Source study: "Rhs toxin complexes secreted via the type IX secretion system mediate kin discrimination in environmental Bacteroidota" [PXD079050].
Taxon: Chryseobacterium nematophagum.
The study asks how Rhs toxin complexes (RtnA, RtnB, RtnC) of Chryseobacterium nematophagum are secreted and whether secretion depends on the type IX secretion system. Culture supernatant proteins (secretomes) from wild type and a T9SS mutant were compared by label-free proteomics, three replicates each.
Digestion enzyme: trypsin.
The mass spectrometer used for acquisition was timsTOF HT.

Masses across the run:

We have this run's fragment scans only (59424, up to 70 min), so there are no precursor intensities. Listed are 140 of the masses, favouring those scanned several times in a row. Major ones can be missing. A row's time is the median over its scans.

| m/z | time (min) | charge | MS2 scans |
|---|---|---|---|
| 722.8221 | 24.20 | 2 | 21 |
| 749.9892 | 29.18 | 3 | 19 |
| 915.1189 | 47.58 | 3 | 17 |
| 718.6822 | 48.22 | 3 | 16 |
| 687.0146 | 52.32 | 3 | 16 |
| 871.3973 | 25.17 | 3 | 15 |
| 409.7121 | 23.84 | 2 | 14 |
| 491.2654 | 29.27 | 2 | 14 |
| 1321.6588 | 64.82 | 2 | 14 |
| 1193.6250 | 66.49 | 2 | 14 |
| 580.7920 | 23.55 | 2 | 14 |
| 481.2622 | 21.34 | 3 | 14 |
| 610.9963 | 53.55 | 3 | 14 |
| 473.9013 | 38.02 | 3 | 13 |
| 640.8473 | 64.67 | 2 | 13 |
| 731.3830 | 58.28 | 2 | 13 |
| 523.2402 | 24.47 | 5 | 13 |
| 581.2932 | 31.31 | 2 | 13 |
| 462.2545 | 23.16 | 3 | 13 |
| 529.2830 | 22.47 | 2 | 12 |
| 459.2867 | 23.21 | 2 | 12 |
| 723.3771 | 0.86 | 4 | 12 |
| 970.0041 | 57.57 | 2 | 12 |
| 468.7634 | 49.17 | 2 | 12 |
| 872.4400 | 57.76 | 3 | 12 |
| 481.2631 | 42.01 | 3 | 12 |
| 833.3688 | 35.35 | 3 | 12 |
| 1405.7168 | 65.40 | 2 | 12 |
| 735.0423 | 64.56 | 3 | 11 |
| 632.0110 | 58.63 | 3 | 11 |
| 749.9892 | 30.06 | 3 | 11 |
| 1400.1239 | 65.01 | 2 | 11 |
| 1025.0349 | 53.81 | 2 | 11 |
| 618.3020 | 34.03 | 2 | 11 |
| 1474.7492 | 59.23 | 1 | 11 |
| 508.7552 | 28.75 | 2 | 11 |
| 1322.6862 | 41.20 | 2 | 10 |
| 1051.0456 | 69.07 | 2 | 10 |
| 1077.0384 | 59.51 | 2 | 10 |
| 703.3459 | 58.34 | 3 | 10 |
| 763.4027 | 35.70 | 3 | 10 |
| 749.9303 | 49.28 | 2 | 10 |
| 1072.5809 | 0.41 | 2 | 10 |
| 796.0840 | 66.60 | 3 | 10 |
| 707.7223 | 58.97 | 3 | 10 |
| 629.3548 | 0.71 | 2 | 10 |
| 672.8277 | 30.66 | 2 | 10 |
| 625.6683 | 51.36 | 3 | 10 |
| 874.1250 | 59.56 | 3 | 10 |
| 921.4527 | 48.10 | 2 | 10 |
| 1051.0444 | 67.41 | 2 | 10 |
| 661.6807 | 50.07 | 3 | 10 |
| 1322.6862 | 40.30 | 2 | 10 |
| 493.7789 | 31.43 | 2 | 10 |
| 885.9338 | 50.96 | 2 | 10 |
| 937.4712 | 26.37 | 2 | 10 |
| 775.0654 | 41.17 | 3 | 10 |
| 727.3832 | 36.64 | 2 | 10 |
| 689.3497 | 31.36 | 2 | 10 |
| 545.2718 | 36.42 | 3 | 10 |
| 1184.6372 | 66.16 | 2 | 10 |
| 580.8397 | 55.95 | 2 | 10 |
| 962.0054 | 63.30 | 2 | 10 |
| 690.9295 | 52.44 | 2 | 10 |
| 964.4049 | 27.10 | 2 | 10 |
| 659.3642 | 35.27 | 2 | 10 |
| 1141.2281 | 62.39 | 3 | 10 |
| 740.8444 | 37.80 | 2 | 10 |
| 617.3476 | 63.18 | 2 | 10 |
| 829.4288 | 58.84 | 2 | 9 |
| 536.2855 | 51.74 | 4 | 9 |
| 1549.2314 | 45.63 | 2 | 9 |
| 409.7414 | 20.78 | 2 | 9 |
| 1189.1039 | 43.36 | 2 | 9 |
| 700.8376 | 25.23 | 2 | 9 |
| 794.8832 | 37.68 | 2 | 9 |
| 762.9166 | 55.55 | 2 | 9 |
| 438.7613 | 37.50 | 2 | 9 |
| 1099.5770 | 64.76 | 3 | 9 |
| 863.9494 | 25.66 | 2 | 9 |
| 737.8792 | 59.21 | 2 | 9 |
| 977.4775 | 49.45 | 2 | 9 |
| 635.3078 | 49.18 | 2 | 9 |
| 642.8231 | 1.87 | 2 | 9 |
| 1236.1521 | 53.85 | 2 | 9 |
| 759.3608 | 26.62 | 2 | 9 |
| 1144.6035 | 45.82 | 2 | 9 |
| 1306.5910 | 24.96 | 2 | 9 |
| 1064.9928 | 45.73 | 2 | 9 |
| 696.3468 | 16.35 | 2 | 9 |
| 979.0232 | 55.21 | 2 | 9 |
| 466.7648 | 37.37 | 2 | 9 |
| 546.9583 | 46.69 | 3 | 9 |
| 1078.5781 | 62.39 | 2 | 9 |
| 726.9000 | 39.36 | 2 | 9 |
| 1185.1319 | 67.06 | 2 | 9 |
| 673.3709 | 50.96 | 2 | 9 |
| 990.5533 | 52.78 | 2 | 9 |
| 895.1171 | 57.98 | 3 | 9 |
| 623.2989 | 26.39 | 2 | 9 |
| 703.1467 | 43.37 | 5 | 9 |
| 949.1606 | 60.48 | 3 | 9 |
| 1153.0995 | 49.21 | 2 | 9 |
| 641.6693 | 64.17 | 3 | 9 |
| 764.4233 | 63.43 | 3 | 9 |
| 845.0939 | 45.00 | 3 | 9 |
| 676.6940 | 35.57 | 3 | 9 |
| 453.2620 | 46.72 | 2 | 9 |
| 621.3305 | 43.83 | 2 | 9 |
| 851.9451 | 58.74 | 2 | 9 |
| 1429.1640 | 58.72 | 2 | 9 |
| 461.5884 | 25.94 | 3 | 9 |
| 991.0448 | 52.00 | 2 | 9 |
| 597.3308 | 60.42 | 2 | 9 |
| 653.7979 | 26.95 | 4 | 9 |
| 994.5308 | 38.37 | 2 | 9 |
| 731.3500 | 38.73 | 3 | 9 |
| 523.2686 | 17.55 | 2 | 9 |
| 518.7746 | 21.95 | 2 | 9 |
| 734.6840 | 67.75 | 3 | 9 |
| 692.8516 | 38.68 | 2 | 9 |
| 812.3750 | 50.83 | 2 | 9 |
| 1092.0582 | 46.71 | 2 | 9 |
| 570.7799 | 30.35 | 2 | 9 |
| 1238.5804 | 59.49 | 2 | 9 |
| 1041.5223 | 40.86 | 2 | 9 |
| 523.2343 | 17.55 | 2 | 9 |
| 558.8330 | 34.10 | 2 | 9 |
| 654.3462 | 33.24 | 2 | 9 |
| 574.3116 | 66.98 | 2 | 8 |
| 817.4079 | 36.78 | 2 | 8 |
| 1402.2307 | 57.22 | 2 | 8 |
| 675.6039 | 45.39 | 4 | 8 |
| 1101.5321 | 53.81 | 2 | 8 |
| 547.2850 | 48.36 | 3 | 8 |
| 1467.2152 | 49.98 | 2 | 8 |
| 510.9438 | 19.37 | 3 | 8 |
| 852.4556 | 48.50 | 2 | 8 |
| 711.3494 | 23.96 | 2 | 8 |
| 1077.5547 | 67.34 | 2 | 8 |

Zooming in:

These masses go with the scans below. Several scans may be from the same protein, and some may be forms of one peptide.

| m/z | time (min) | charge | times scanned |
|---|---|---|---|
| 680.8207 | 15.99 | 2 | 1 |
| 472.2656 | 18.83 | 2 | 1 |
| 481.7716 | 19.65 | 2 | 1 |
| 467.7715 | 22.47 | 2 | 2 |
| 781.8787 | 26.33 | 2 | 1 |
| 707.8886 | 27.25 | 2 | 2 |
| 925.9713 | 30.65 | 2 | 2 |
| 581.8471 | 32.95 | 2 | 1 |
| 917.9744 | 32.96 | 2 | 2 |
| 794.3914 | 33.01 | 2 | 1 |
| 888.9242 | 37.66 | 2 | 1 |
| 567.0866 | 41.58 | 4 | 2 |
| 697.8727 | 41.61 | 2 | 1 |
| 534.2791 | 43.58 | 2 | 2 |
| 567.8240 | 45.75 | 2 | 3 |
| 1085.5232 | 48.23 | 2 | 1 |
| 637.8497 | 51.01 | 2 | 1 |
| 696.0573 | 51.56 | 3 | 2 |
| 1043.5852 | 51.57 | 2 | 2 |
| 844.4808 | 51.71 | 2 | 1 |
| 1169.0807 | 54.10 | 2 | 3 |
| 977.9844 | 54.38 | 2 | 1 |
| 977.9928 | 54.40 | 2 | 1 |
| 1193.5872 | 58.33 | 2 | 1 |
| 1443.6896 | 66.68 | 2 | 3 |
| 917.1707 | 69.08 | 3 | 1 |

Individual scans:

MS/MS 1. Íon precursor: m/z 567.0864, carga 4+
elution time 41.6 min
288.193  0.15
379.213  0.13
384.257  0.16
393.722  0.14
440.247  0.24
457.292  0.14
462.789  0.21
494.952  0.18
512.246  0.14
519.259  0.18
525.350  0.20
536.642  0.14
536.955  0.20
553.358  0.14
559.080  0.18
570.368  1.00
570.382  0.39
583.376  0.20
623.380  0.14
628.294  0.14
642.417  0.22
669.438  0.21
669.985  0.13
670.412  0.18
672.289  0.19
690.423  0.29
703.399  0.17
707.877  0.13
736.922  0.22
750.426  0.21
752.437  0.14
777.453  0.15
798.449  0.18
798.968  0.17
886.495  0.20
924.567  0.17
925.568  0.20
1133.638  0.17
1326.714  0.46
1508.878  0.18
ID: KLDLTVSEVDKLTGPVIGRPK
ID confidence: 0.90
Not ruled out: nothing close
From: 3-hydroxyacyl-CoA dehydrogenase/enoyl-CoA hydratase family protein (D1632_10440, A0A3M7LD80)
Peaks accounted for: 457.292 y4, 462.789 y9²⁺, 570.368 y5, 583.376 y11²⁺, 642.417 a6, 669.438 y6, 670.412 b6, 690.423 y13²⁺, 750.426 b14²⁺, 798.449 y15²⁺, 886.495 b8, 924.567 y9, 925.568 y9 13C, 1508.878 y14

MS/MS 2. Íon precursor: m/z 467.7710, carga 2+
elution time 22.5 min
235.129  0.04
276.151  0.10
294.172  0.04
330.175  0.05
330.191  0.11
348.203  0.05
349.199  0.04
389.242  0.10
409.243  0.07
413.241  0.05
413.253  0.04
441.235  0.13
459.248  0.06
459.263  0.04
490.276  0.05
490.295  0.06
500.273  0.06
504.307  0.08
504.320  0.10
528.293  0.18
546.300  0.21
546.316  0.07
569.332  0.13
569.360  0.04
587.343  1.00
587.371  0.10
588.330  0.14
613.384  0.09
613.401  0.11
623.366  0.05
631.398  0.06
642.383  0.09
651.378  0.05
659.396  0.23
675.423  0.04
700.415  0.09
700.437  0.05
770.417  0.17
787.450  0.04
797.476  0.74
ID: HPLPTIEK
ID confidence: 0.99
Not ruled out: nothing close
From: Sulfurtransferase (D1632_02560, A0A3M7LFI0)
Peaks accounted for: 276.151 y2, 294.172 y5²⁺, 330.191 b6²⁺, 348.203 b3, 389.242 y3, 409.243 int. PLPT, 441.235 int. PTIE, 459.263 parent-NH3²⁺, 490.295 y4, 528.293 b5-H2O, 546.300 b5, 569.332 y5-H2O, 587.343 y5, 659.396 b6, 700.415 y6, 770.417 b7-H2O, 797.476 y7

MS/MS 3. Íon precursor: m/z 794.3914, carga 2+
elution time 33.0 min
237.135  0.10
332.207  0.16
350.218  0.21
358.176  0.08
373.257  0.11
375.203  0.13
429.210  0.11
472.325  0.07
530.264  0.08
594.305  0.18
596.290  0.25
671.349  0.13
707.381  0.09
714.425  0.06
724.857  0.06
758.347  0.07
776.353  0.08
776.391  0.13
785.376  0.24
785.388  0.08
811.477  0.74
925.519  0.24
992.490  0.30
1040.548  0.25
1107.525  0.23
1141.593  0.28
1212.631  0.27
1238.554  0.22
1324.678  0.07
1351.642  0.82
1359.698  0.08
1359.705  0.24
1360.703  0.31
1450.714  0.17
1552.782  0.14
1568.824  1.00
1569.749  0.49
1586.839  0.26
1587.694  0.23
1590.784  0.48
ID: HVIMDGNNLGFTGGR
ID confidence: 0.99
Not ruled out: nothing close
From: Fibrobacter succinogenes major paralogous domain-containing protein (D1632_06130, A0A3M7LB12)
Peaks accounted for: 237.135 b2, 332.207 b3-H2O, 350.218 b3, 594.305 y6, 596.290 b5, 707.381 y7, 785.388 parent-H2O²⁺, 992.490 y10, 1107.525 y11, 1238.554 y12, 1351.642 y13, 1450.714 y14
Probably co-isolated: QVFATDNPNQVVVR [z=2] - 373.257 y3, 375.203 b3, 472.325 y4, 714.425 y6, 776.353 b7, 811.477 y7, 925.519 y8, 1040.548 y9, 1141.593 y10, 1212.631 y11, 1359.705 y12

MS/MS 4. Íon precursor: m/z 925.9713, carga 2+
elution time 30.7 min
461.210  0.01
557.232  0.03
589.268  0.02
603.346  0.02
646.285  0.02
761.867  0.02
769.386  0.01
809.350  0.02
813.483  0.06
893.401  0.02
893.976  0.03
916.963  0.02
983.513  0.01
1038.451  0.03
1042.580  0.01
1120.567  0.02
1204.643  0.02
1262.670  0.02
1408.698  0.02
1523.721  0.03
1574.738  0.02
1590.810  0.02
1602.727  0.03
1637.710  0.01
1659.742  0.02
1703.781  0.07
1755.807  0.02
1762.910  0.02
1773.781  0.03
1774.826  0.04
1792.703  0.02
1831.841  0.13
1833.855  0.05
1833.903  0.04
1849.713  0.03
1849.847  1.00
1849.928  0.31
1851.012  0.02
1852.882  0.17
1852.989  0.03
ID: LM(+15.99)AEQGYTQPIQQTVK
ID confidence: 0.90
Not ruled out: nothing close
From: 3-hydroxyacyl-CoA dehydrogenase/enoyl-CoA hydratase family protein (D1632_10440, A0A3M7LD80)
Peaks accounted for: 461.210 b4, 589.268 b5, 603.346 y5, 646.285 b6, 809.350 b7, 813.483 y7, 893.976 parent-CH4SO²⁺, 916.963 parent-H2O²⁺, 1038.451 b9, 1042.580 y9, 1262.670 y11, 1590.810 y14

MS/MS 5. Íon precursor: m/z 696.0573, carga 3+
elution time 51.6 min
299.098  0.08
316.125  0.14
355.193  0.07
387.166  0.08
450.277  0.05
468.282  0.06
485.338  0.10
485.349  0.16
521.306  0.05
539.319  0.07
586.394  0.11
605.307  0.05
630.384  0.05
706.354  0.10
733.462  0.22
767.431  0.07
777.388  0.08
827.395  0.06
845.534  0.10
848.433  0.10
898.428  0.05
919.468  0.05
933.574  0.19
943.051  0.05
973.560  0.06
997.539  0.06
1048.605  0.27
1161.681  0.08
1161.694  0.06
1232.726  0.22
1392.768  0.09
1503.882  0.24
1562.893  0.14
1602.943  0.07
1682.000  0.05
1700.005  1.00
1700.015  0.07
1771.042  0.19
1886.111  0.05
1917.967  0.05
ID: SNNAPVGTIAIDSIFTPIKK
ID confidence: 0.99
Not ruled out: nothing close
From: DNA-directed RNA polymerase subunit alpha (rpoA, A0A3M7LGB1)
Peaks accounted for: 299.098 b3-NH3, 316.125 b3, 387.166 b4, 468.282 int. PVGTI, 485.349 y4, 539.319 int. PVGTIA, 586.394 y5, 733.462 y6, 933.574 y8, 943.051 y18²⁺, 1048.605 y9, 1161.694 y10, 1232.726 y11, 1503.882 y14, 1602.943 y15, 1682.000 y16-H2O, 1700.005 y16, 1771.042 y17

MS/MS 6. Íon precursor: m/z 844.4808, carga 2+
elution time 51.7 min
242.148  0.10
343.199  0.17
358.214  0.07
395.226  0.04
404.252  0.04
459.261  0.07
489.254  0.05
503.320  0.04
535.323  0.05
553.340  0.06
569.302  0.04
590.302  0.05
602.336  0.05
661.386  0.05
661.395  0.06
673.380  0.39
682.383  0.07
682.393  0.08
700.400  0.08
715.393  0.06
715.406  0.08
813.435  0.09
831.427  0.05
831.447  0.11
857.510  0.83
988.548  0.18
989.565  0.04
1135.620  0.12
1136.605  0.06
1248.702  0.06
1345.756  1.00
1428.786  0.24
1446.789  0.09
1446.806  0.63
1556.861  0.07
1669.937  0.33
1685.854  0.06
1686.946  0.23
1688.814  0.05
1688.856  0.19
ID: IQTPIFMPVGTVASVK
ID confidence: 0.99
Not ruled out: nothing close
From: Queuine tRNA-ribosyltransferase (tgt, A0A3M7TC84)
Peaks accounted for: 242.148 b2, 343.199 b3, 358.214 int. PIF, 404.252 y4, 459.261 int. TPIF, 489.254 int. PIFM, 503.320 y5, 535.323 b5-H2O, 553.340 b5, 661.386 y7, 673.380 y13²⁺, 682.393 b6-H2O, 700.400 b6, 715.393 y14-NH3²⁺, 813.435 b7-H2O, 831.447 b7, 857.510 y9, 988.548 y10, 1135.620 y11, 1248.702 y12, 1345.756 y13, 1428.786 y14-H2O, 1446.806 y14, 1556.861 y15-H2O

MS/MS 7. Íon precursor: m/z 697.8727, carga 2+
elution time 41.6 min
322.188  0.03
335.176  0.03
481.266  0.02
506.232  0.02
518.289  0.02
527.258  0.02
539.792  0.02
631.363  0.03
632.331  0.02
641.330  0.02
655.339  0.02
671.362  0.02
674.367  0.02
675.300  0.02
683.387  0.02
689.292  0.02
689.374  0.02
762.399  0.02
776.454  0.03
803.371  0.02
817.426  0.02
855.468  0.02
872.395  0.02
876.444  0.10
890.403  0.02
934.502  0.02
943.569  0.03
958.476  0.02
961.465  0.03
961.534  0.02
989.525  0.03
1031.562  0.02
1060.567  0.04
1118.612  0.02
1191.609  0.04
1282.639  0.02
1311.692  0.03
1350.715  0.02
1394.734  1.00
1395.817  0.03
ID: LRDVFMNIAMGK
ID confidence: 0.99
Not ruled out: nothing close
From: 3-hydroxyacyl-CoA dehydrogenase/enoyl-CoA hydratase family protein (D1632_10440, A0A3M7LD80)
Peaks accounted for: 335.176 y3, 631.363 b5, 641.330 y11²⁺, 762.399 b6, 876.444 b7, 961.534 a8, 989.525 b8, 1060.567 b9, 1191.609 b10, 1394.734 parent

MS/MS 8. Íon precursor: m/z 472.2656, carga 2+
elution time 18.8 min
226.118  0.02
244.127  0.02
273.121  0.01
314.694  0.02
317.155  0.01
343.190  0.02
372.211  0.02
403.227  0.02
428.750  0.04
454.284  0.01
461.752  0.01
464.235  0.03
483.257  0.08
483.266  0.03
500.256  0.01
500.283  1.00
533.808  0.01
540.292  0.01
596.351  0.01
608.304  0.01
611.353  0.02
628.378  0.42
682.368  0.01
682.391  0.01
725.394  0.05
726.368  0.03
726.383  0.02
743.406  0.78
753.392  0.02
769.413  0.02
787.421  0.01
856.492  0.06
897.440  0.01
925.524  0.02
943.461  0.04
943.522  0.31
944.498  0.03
ID: SIDKPIDR
ID confidence: 0.99
Not ruled out: nothing close
From: 3-hydroxyacyl-CoA dehydrogenase/enoyl-CoA hydratase family protein (D1632_10440, A0A3M7LD80)
Peaks accounted for: 273.121 y2-NH3, 314.694 y5²⁺, 372.211 y6²⁺, 403.227 y3, 428.750 y7²⁺, 483.257 y4-NH3, 500.283 y4, 611.353 y5-NH3, 628.378 y5, 725.394 y6-H2O, 726.383 y6-NH3, 743.406 y6, 769.413 b7, 856.492 y7, 943.522 parent

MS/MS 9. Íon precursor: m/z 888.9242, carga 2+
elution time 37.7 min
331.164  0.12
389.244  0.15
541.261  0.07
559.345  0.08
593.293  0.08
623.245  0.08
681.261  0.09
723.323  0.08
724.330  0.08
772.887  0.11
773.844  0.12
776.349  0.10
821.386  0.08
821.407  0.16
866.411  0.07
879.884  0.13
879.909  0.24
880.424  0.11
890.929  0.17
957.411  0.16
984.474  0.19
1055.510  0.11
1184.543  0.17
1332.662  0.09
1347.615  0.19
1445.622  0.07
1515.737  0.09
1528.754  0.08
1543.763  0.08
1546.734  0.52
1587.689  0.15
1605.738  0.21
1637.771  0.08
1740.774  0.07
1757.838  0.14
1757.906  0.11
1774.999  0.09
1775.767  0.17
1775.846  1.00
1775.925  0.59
ID: VATSAYEAYDM(+15.99)GILEK
ID confidence: 0.90
Not ruled out: nothing close
From: 3-hydroxyacyl-CoA dehydrogenase/enoyl-CoA hydratase family protein (D1632_10440, A0A3M7LD80)
Peaks accounted for: 331.164 int. ATSA, 559.345 y5, 593.293 b6, 821.407 y7, 879.909 parent-H2O²⁺, 984.474 y8, 1055.510 y9, 1184.543 y10, 1347.615 y11

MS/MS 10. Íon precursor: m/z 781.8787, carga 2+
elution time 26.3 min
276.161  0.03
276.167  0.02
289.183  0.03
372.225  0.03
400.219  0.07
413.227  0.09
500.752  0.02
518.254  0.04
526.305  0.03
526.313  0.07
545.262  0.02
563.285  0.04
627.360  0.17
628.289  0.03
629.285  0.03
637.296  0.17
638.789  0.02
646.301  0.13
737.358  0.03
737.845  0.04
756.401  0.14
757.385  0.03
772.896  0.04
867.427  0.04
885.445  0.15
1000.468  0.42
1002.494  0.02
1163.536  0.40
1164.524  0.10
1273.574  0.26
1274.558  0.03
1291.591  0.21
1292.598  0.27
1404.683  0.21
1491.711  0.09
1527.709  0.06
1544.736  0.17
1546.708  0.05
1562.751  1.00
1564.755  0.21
ID: ASIQYDEETLHTR
ID confidence: 0.99
Not ruled out: nothing close
From: DNA-directed RNA polymerase subunit alpha (rpoA, A0A3M7LGB1)
Peaks accounted for: 276.167 y2, 372.225 a4, 400.219 b4, 413.227 y3, 526.313 y4, 563.285 b5, 627.360 y5, 637.296 y10-H2O²⁺, 646.301 y10²⁺, 737.358 y12-H2O²⁺, 737.845 y12-NH3²⁺, 756.401 y6, 867.427 y7-H2O, 885.445 y7, 1000.468 y8, 1163.536 y9, 1273.574 y10-H2O, 1274.558 y10-NH3, 1291.591 y10, 1292.598 y10 13C, 1404.683 y11, 1491.711 y12, 1562.751 parent

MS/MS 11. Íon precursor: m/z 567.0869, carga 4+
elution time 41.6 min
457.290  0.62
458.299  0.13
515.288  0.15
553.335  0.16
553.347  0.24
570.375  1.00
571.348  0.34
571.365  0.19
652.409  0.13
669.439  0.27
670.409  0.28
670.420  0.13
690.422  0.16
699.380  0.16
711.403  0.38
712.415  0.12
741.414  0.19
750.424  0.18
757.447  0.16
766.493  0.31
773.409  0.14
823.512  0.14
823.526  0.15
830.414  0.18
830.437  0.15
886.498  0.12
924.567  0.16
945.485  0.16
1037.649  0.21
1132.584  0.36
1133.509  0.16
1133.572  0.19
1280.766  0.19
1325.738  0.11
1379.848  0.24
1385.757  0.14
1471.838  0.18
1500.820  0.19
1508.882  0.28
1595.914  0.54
Same precursor as scan 1 and at about the same time. Recurring here: that scan's b8, b14²⁺, y4, y5, y6, y9, y13²⁺ and y14.
ID: KLDLTVSEVDKLTGPVIGRPK
ID confidence: 0.99
Not ruled out: nothing close
From: 3-hydroxyacyl-CoA dehydrogenase/enoyl-CoA hydratase family protein (D1632_10440, A0A3M7LD80)
Peaks accounted for: 457.290 y4, 553.335 b5-H2O, 553.347 y5-NH3, 570.375 y5, 571.348 b5, 652.409 b6-H2O, 669.439 y6, 670.409 b6, 690.422 y13²⁺, 741.414 b14-H2O²⁺, 750.424 b14²⁺, 757.447 b7, 766.493 y7, 823.512 y8, 886.498 b8, 924.567 y9, 1037.649 y10, 1280.766 y12, 1379.848 y13, 1508.882 y14, 1595.914 y15

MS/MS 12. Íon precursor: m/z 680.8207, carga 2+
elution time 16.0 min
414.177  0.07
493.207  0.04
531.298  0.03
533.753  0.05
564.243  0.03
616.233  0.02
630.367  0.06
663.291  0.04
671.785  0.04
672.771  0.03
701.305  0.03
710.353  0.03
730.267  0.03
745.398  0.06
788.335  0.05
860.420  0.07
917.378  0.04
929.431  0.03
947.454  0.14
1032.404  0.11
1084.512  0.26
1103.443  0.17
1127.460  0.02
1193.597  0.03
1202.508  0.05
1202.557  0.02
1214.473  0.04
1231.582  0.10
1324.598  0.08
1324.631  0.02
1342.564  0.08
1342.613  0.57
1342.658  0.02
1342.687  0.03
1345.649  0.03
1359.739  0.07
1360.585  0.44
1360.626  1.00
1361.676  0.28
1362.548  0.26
ID: EFHSDDVKNNR
ID confidence: 0.99
Not ruled out: nothing close
From: 3-hydroxyacyl-CoA dehydrogenase/enoyl-CoA hydratase family protein (D1632_10440, A0A3M7LD80)
Peaks accounted for: 414.177 b3, 531.298 y4, 533.753 y9-H2O²⁺, 616.233 b5, 630.367 y5, 745.398 y6, 860.420 y7, 947.454 y8, 1084.512 y9, 1231.582 y10, 1360.626 parent

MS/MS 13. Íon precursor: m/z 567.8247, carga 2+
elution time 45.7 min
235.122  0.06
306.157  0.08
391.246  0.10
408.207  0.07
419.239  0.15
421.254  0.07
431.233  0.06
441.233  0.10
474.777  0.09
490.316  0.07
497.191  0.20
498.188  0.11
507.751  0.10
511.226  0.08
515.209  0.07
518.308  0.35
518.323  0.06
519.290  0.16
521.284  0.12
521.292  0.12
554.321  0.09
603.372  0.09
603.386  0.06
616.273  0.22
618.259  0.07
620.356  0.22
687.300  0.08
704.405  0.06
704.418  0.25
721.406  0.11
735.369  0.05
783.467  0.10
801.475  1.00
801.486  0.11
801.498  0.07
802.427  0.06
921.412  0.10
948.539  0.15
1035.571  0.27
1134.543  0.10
ID: VSFPTLELTK
ID confidence: 0.99
Not ruled out: nothing close
From: 3-hydroxyacyl-CoA dehydrogenase/enoyl-CoA hydratase family protein (D1632_10440, A0A3M7LD80)
Peaks accounted for: 431.233 b4, 441.233 int. PTLE, 474.777 y8²⁺, 554.321 int. PTLEL, 603.372 y5, 704.418 y6, 783.467 y7-H2O, 801.475 y7, 948.539 y8, 1035.571 y9

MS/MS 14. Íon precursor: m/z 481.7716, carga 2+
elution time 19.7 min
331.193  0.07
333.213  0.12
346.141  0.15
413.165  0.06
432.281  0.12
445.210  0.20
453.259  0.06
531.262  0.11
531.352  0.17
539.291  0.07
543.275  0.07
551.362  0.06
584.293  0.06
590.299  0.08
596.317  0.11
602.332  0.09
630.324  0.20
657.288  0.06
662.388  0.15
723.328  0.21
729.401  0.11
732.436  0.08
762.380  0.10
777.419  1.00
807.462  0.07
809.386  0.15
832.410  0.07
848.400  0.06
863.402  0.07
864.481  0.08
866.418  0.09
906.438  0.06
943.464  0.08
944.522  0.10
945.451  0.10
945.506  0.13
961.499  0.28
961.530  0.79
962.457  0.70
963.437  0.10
ID: GKDMVVVSK
ID confidence: 0.99
Not ruled out: nothing close
From: 3-hydroxyacyl-CoA dehydrogenase/enoyl-CoA hydratase family protein (D1632_10440, A0A3M7LD80)
Peaks accounted for: 333.213 y3, 346.141 int. DMV, 432.281 y4, 445.210 int. DMVV, 453.259 y8²⁺, 531.262 b5, 531.352 y5, 602.332 a6, 630.324 b6, 662.388 y6, 729.401 b7, 777.419 y7

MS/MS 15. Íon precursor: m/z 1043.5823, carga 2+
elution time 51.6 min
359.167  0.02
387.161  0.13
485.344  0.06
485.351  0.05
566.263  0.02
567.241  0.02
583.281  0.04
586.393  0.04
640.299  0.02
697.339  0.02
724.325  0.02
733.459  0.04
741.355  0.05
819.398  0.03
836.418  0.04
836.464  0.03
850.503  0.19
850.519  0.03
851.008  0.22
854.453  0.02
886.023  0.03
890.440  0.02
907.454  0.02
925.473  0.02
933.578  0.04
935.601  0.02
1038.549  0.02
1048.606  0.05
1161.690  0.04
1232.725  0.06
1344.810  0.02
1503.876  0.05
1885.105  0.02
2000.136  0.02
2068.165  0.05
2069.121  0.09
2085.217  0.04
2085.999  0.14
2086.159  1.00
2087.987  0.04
The same neutral mass as scan 5, in a different charge state and at about the same time. Shared peaks include scan 5's y4, y5, y6, y8, y9, y10, y11 and y14.
ID: SNNAPVGTIAIDSIFTPIKK
ID confidence: 0.99
Not ruled out: nothing close
From: DNA-directed RNA polymerase subunit alpha (rpoA, A0A3M7LGB1)
Peaks accounted for: 359.167 a4, 387.161 b4, 485.344 y4, 566.263 b6-NH3, 583.281 b6, 586.393 y5, 640.299 b7, 724.325 b8-NH3, 733.459 y6, 741.355 b8, 836.418 b9-H2O, 850.503 y16²⁺, 851.008 y16²⁺ 13C, 886.023 y17²⁺, 907.454 b10-H2O, 925.473 b10, 933.578 y8, 1038.549 b11, 1048.606 y9, 1161.690 y10, 1232.725 y11, 1503.876 y14, 2086.159 parent

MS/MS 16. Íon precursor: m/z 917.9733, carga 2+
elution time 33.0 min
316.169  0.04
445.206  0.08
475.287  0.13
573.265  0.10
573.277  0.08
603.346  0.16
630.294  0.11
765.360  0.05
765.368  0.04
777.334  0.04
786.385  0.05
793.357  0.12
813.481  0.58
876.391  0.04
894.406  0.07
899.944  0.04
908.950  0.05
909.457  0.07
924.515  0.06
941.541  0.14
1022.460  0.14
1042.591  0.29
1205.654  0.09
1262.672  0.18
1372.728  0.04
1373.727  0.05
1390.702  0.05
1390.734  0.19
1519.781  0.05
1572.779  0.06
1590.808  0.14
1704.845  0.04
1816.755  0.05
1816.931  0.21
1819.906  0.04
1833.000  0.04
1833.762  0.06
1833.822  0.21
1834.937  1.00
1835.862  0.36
Relative to scan 4, this peptide measures about 16.00 Da lighter. The peaks in common include scan 4's y5, y7, y9, y11 and y14. Moved by the same mass: that scan's b4 to 445.206, b5 to 573.265, b6 to 630.294, b7 to 793.357, b9 to 1022.460.
ID: LMAEQGYTQPIQQTVK
ID confidence: 0.99
Not ruled out: nothing close
From: 3-hydroxyacyl-CoA dehydrogenase/enoyl-CoA hydratase family protein (D1632_10440, A0A3M7LD80)
Peaks accounted for: 316.169 b3, 445.206 b4, 475.287 y4, 573.265 b5, 603.346 y5, 630.294 b6, 765.360 a7, 793.357 b7, 813.481 y7, 876.391 b8-H2O, 894.406 b8, 909.457 parent-NH3²⁺, 924.515 y8-NH3, 941.541 y8, 1022.460 b9, 1042.591 y9, 1205.654 y10, 1262.672 y11, 1372.728 y12-H2O, 1373.727 y12-H2O 13C, 1390.734 y12, 1519.781 y13, 1590.808 y14, 1834.937 parent

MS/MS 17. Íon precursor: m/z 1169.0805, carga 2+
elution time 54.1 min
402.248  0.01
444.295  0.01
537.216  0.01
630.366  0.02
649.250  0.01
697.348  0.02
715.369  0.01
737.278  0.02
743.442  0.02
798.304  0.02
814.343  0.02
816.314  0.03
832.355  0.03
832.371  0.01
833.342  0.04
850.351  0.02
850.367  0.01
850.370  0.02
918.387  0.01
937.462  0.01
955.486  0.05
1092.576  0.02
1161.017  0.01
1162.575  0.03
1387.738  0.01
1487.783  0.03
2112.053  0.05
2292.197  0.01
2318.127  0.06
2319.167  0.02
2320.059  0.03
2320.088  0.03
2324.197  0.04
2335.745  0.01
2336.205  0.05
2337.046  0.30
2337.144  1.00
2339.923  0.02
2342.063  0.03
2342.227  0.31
ID: NSGNYNSIPGQDSFIILDNIR
ID confidence: 0.90
Not ruled out: nothing close
From: 3-hydroxyacyl-CoA dehydrogenase/enoyl-CoA hydratase family protein (D1632_10440, A0A3M7LD80)
Peaks accounted for: 402.248 y3, 630.366 y5, 737.278 b7, 743.442 y6, 832.355 b8-H2O, 833.342 b8-NH3, 850.370 b8, 1487.783 y13, 2337.144 parent

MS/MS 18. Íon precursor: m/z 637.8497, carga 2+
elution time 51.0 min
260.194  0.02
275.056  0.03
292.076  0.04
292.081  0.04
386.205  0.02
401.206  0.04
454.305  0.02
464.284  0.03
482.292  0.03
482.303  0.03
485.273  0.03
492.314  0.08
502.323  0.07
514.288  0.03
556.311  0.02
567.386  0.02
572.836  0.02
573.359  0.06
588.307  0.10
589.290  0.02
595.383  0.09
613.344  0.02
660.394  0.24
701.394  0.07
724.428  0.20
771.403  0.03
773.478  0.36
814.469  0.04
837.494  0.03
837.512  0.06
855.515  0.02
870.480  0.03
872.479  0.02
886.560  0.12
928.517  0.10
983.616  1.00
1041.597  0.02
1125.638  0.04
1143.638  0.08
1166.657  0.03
ID: MC(+57.02)PIISALELK
ID confidence: 0.99
Not ruled out: nothing close
From: Sulfurtransferase (D1632_02560, A0A3M7LFI0)
Peaks accounted for: 260.194 y2, 292.076 b2, 401.206 int. SALE, 492.314 y9²⁺, 502.323 y4, 573.359 y5, 595.383 int. PIISAL, 660.394 y6, 773.478 y7, 886.560 y8, 983.616 y9, 1125.638 y10-H2O, 1143.638 y10

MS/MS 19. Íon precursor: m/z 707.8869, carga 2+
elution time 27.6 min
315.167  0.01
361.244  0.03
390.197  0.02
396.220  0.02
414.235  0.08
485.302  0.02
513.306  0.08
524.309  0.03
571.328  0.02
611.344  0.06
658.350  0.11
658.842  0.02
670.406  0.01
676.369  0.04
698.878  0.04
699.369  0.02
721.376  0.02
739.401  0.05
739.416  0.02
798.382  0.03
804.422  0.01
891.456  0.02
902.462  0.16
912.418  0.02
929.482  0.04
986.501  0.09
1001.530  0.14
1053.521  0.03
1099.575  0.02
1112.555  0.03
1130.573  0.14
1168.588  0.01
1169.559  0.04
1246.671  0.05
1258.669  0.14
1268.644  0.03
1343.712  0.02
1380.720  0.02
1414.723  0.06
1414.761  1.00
ID: VGKEVYQSYLTK
ID confidence: 0.99
Not ruled out: nothing close
From: Sulfurtransferase (D1632_02560, A0A3M7LFI0)
Peaks accounted for: 315.167 int. GKE, 361.244 y3, 396.220 b4-H2O, 414.235 b4, 513.306 b5, 524.309 y4, 611.344 y5, 658.350 y11²⁺, 676.369 b6, 698.878 parent-H2O²⁺, 699.369 parent-NH3²⁺, 739.401 y6, 804.422 b7, 891.456 b8, 902.462 y7, 1001.530 y8, 1112.555 y9-H2O, 1130.573 y9, 1258.669 y10, 1268.644 b11, 1414.761 parent

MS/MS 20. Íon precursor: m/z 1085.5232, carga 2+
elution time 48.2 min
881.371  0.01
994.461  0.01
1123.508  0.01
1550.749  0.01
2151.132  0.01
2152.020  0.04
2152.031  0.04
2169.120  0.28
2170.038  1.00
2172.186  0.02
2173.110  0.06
ID: YIDLDKDLAEIGDDAAYGGR
ID confidence: 0.60
Not ruled out: nothing close
From: Sulfurtransferase (D1632_02560, A0A3M7LFI0), if the peptide is right
Peaks accounted for: 881.371 y9, 994.461 y10, 1123.508 y11, 1550.749 y15, 2170.038 parent

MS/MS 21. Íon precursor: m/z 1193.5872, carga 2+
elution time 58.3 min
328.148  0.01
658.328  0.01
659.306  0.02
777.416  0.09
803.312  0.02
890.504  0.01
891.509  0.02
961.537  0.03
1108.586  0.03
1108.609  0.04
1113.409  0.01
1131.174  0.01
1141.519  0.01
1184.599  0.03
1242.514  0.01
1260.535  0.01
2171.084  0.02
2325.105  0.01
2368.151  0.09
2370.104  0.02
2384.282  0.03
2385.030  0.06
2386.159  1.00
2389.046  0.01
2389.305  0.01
ID: QSGAETNDFNTIFALPEYIQK
ID confidence: 0.90
Not ruled out: nothing close
From: 3-hydroxyacyl-CoA dehydrogenase/enoyl-CoA hydratase family protein (D1632_10440, A0A3M7LD80)
Peaks accounted for: 777.416 y6, 803.312 b8, 890.504 y7, 961.537 y8, 1108.609 y9, 2171.084 y19, 2386.159 parent

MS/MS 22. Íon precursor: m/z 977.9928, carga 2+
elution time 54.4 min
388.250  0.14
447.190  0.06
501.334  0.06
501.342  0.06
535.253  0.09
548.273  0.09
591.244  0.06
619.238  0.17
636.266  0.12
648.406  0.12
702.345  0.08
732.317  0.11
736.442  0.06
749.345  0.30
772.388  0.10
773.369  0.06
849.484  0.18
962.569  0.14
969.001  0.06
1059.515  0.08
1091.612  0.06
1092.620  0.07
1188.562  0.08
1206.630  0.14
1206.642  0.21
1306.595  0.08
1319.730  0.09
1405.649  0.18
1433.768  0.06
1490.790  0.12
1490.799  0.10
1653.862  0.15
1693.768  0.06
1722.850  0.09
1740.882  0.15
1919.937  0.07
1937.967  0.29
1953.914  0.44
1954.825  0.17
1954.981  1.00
ID: VDSYGNIDELNSFIGIAK
ID confidence: 0.99
Not ruled out: nothing close
From: Corrinoid adenosyltransferase (D1631_07140, A0A3M7TEJ1)
Peaks accounted for: 388.250 y4, 447.190 b4-H2O, 501.342 y5, 619.238 b6-NH3, 636.266 b6, 648.406 y6, 732.317 b7-NH3, 749.345 b7, 849.484 y8, 962.569 y9, 969.001 parent-H2O²⁺, 1091.612 y10, 1092.620 y10 13C, 1206.642 y11, 1319.730 y12, 1433.768 y13, 1490.790 y14, 1653.862 y15, 1722.850 y16-H2O, 1740.882 y16, 1954.981 parent

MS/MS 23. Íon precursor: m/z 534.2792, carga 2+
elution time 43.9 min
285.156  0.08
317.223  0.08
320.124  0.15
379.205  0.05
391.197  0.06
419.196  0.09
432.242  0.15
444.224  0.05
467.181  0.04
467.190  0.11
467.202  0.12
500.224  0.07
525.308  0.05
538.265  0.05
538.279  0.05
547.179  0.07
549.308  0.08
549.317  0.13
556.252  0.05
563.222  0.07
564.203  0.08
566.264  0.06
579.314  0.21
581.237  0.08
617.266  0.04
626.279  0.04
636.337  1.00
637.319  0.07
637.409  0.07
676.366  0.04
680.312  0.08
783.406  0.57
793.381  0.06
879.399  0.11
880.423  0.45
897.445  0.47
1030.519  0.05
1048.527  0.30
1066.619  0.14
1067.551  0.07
ID: GLNFGFDVAK
ID confidence: 0.99
Not ruled out: nothing close
From: DNA-directed RNA polymerase subunit alpha (rpoA, A0A3M7LGB1)
Peaks accounted for: 285.156 b3, 317.223 y3, 320.124 int. GFD, 419.196 int. GFDV, 432.242 y4, 467.190 int. FGFD, 579.314 y5, 636.337 y6, 783.406 y7, 880.423 y8-NH3, 897.445 y8, 1067.551 parent

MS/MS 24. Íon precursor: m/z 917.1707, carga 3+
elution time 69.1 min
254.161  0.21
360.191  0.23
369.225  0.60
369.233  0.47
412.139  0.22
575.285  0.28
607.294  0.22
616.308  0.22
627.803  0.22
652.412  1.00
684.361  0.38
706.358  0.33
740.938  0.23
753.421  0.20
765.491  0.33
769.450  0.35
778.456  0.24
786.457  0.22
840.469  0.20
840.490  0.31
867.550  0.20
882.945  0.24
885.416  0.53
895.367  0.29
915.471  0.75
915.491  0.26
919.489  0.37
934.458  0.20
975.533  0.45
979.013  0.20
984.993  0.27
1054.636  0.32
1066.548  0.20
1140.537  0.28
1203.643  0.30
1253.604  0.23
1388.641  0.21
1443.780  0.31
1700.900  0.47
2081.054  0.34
ID: IGMGINSPDPSAILDLTSTTLGLLPPR
ID confidence: 0.90
Not ruled out: nothing close
From: Fibrobacter succinogenes major paralogous domain-containing protein (D1632_06130, A0A3M7LB12)
Peaks accounted for: 254.161 y2-H2O, 369.225 y3, 652.412 y6, 765.491 y7, 885.416 b9, 1054.636 y10, 1140.537 b12, 1253.604 b13, 2081.054 b21-NH3

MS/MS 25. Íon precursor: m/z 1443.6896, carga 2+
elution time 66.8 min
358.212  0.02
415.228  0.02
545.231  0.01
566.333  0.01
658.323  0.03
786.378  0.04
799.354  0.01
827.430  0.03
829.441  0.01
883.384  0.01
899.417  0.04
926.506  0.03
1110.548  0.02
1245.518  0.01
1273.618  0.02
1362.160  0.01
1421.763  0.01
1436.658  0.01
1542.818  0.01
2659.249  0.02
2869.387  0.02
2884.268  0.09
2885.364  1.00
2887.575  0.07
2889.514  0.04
ID: VQMDAIQNPLYGLVVFC(+57.02)TDC(+57.02)FGPNK
ID confidence: 0.90
Not ruled out: nothing close
From: Fibrobacter succinogenes major paralogous domain-containing protein (D1632_06130, A0A3M7LB12)
Peaks accounted for: 358.212 y3, 415.228 y4, 545.231 b5, 658.323 b6, 786.378 b7, 883.384 b8-NH3, 1110.548 b10, 1245.518 y10, 1273.618 b11, 1542.818 b14, 2659.249 y23

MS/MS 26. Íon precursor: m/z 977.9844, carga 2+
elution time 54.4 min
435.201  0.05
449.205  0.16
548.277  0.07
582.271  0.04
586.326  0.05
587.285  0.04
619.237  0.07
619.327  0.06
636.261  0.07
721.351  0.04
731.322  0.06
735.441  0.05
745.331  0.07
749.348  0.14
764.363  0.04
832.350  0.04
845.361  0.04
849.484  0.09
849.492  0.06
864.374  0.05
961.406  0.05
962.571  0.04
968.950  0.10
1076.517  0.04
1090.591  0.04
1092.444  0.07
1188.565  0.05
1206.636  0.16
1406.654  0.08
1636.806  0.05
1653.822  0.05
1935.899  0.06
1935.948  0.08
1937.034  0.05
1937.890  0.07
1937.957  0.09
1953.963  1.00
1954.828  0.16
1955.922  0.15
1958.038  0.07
The same precursor as scan 22 and at about the same time. Recurring here: scan 22's b6, b7, y8, y9 and y11.
ID: VDSYGNIDELNSFIGIAK
ID confidence: 0.90
Not ruled out: nothing close
From: Corrinoid adenosyltransferase (D1631_07140, A0A3M7TEJ1)
Peaks accounted for: 619.237 b6-NH3, 636.261 b6, 721.351 a7, 735.441 y7, 749.348 b7, 849.484 y8, 864.374 b8, 962.571 y9, 1206.636 y11

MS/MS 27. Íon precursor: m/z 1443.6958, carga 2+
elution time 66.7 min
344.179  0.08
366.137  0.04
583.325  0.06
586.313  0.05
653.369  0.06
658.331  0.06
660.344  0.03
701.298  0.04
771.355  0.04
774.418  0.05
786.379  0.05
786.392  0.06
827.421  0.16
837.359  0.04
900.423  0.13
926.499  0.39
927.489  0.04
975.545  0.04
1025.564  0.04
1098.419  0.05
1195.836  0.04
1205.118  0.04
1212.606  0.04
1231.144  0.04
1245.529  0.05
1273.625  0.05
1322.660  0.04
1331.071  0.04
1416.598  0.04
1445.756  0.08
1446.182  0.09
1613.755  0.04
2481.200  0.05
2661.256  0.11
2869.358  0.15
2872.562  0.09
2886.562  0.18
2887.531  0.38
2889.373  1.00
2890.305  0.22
The same precursor as scan 25 and at about the same time. Recurring here: that scan's b6, b7 and b11.
ID: VQMDAIQNPLYGLVVFC(+57.02)TDC(+57.02)FGPNK
ID confidence: 0.90
Not ruled out: nothing close
From: Fibrobacter succinogenes major paralogous domain-containing protein (D1632_06130, A0A3M7LB12)
Peaks accounted for: 658.331 b6, 786.379 b7, 837.359 y7, 900.423 b8, 1098.419 y9, 1273.625 b11, 1613.755 y14

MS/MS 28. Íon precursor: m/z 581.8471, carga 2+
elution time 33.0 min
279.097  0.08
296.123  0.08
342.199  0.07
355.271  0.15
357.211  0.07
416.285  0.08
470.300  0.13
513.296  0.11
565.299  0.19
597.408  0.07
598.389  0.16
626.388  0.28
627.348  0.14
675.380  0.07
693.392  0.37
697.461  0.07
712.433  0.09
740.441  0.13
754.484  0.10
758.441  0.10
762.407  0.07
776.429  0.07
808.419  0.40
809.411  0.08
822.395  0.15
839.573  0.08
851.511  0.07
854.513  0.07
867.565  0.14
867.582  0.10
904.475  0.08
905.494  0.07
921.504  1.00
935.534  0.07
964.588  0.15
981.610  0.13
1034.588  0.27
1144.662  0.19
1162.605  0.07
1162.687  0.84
ID: unassigned

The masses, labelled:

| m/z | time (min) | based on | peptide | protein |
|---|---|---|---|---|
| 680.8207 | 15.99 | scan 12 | EFHSDDVKNNR | 3-hydroxyacyl-CoA dehydrogenase/enoyl-CoA hydratase family protein (A0A3M7LD80) |
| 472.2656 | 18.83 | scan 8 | SIDKPIDR | 3-hydroxyacyl-CoA dehydrogenase/enoyl-CoA hydratase family protein (A0A3M7LD80) |
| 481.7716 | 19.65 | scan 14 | GKDMVVVSK | 3-hydroxyacyl-CoA dehydrogenase/enoyl-CoA hydratase family protein (A0A3M7LD80) |
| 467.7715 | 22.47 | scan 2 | HPLPTIEK | Sulfurtransferase (A0A3M7LFI0) |
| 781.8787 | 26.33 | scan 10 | ASIQYDEETLHTR | rpoA |
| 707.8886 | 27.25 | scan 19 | VGKEVYQSYLTK | Sulfurtransferase (A0A3M7LFI0) |
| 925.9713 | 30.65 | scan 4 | LM(+15.99)AEQGYTQPIQQTVK | 3-hydroxyacyl-CoA dehydrogenase/enoyl-CoA hydratase family protein (A0A3M7LD80) |
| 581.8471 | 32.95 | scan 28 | not assigned | - |
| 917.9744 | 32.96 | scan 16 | LMAEQGYTQPIQQTVK | 3-hydroxyacyl-CoA dehydrogenase/enoyl-CoA hydratase family protein (A0A3M7LD80) |
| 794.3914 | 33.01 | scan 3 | HVIMDGNNLGFTGGR | Fibrobacter succinogenes major paralogous domain-containing protein (A0A3M7LB12) |
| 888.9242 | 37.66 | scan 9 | VATSAYEAYDM(+15.99)GILEK | 3-hydroxyacyl-CoA dehydrogenase/enoyl-CoA hydratase family protein (A0A3M7LD80) |
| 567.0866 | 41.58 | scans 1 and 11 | KLDLTVSEVDKLTGPVIGRPK | 3-hydroxyacyl-CoA dehydrogenase/enoyl-CoA hydratase family protein (A0A3M7LD80) |
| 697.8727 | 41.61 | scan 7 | LRDVFMNIAMGK | 3-hydroxyacyl-CoA dehydrogenase/enoyl-CoA hydratase family protein (A0A3M7LD80) |
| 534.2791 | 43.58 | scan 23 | GLNFGFDVAK | rpoA |
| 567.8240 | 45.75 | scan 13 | VSFPTLELTK | 3-hydroxyacyl-CoA dehydrogenase/enoyl-CoA hydratase family protein (A0A3M7LD80) |
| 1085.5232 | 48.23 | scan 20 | YIDLDKDLAEIGDDAAYGGR (uncertain) | Sulfurtransferase (A0A3M7LFI0), if the peptide is right |
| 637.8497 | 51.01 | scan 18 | MC(+57.02)PIISALELK | Sulfurtransferase (A0A3M7LFI0) |
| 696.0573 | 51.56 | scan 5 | SNNAPVGTIAIDSIFTPIKK | rpoA |
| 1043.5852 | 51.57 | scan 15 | SNNAPVGTIAIDSIFTPIKK | rpoA |
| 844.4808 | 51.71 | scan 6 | IQTPIFMPVGTVASVK | tgt |
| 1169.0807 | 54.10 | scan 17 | NSGNYNSIPGQDSFIILDNIR | 3-hydroxyacyl-CoA dehydrogenase/enoyl-CoA hydratase family protein (A0A3M7LD80) |
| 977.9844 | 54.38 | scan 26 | VDSYGNIDELNSFIGIAK | Corrinoid adenosyltransferase (A0A3M7TEJ1) |
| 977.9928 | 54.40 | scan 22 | VDSYGNIDELNSFIGIAK | Corrinoid adenosyltransferase (A0A3M7TEJ1) |
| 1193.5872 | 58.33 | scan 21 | QSGAETNDFNTIFALPEYIQK | 3-hydroxyacyl-CoA dehydrogenase/enoyl-CoA hydratase family protein (A0A3M7LD80) |
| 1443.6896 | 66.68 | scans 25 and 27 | VQMDAIQNPLYGLVVFC(+57.02)TDC(+57.02)FGPNK | Fibrobacter succinogenes major paralogous domain-containing protein (A0A3M7LB12) |
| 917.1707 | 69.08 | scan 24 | IGMGINSPDPSAILDLTSTTLGLLPPR | Fibrobacter succinogenes major paralogous domain-containing protein (A0A3M7LB12) |

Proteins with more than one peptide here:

- Scans 1, 4, 7, 8, 9, 11, 12, 13, 14, 16, 17 and 21: 10 peptides of 3-hydroxyacyl-CoA dehydrogenase/enoyl-CoA hydratase family protein (D1632_10440, A0A3M7LD80). These scans cover residues 227-247, 271-291, 335-352, 458-478, 639-686 and 699-714 of its 801 residues.
- Scans 2, 18 and 19: 3 peptides of Sulfurtransferase (D1632_02560, A0A3M7LFI0). These scans cover residues 1-11, 26-37 and 64-71 of its 279 residues. Scan 20 may belong here too.
- Scans 3, 24, 25 and 27: 3 peptides of Fibrobacter succinogenes major paralogous domain-containing protein (D1632_06130, A0A3M7LB12). These scans cover residues 128-169 and 173-197 of its 632 residues.
- Scans 5, 10, 15 and 23: 3 peptides of DNA-directed RNA polymerase subunit alpha (rpoA, A0A3M7LGB1). These scans cover residues 160-179, 242-254 and 315-324 of its 331 residues.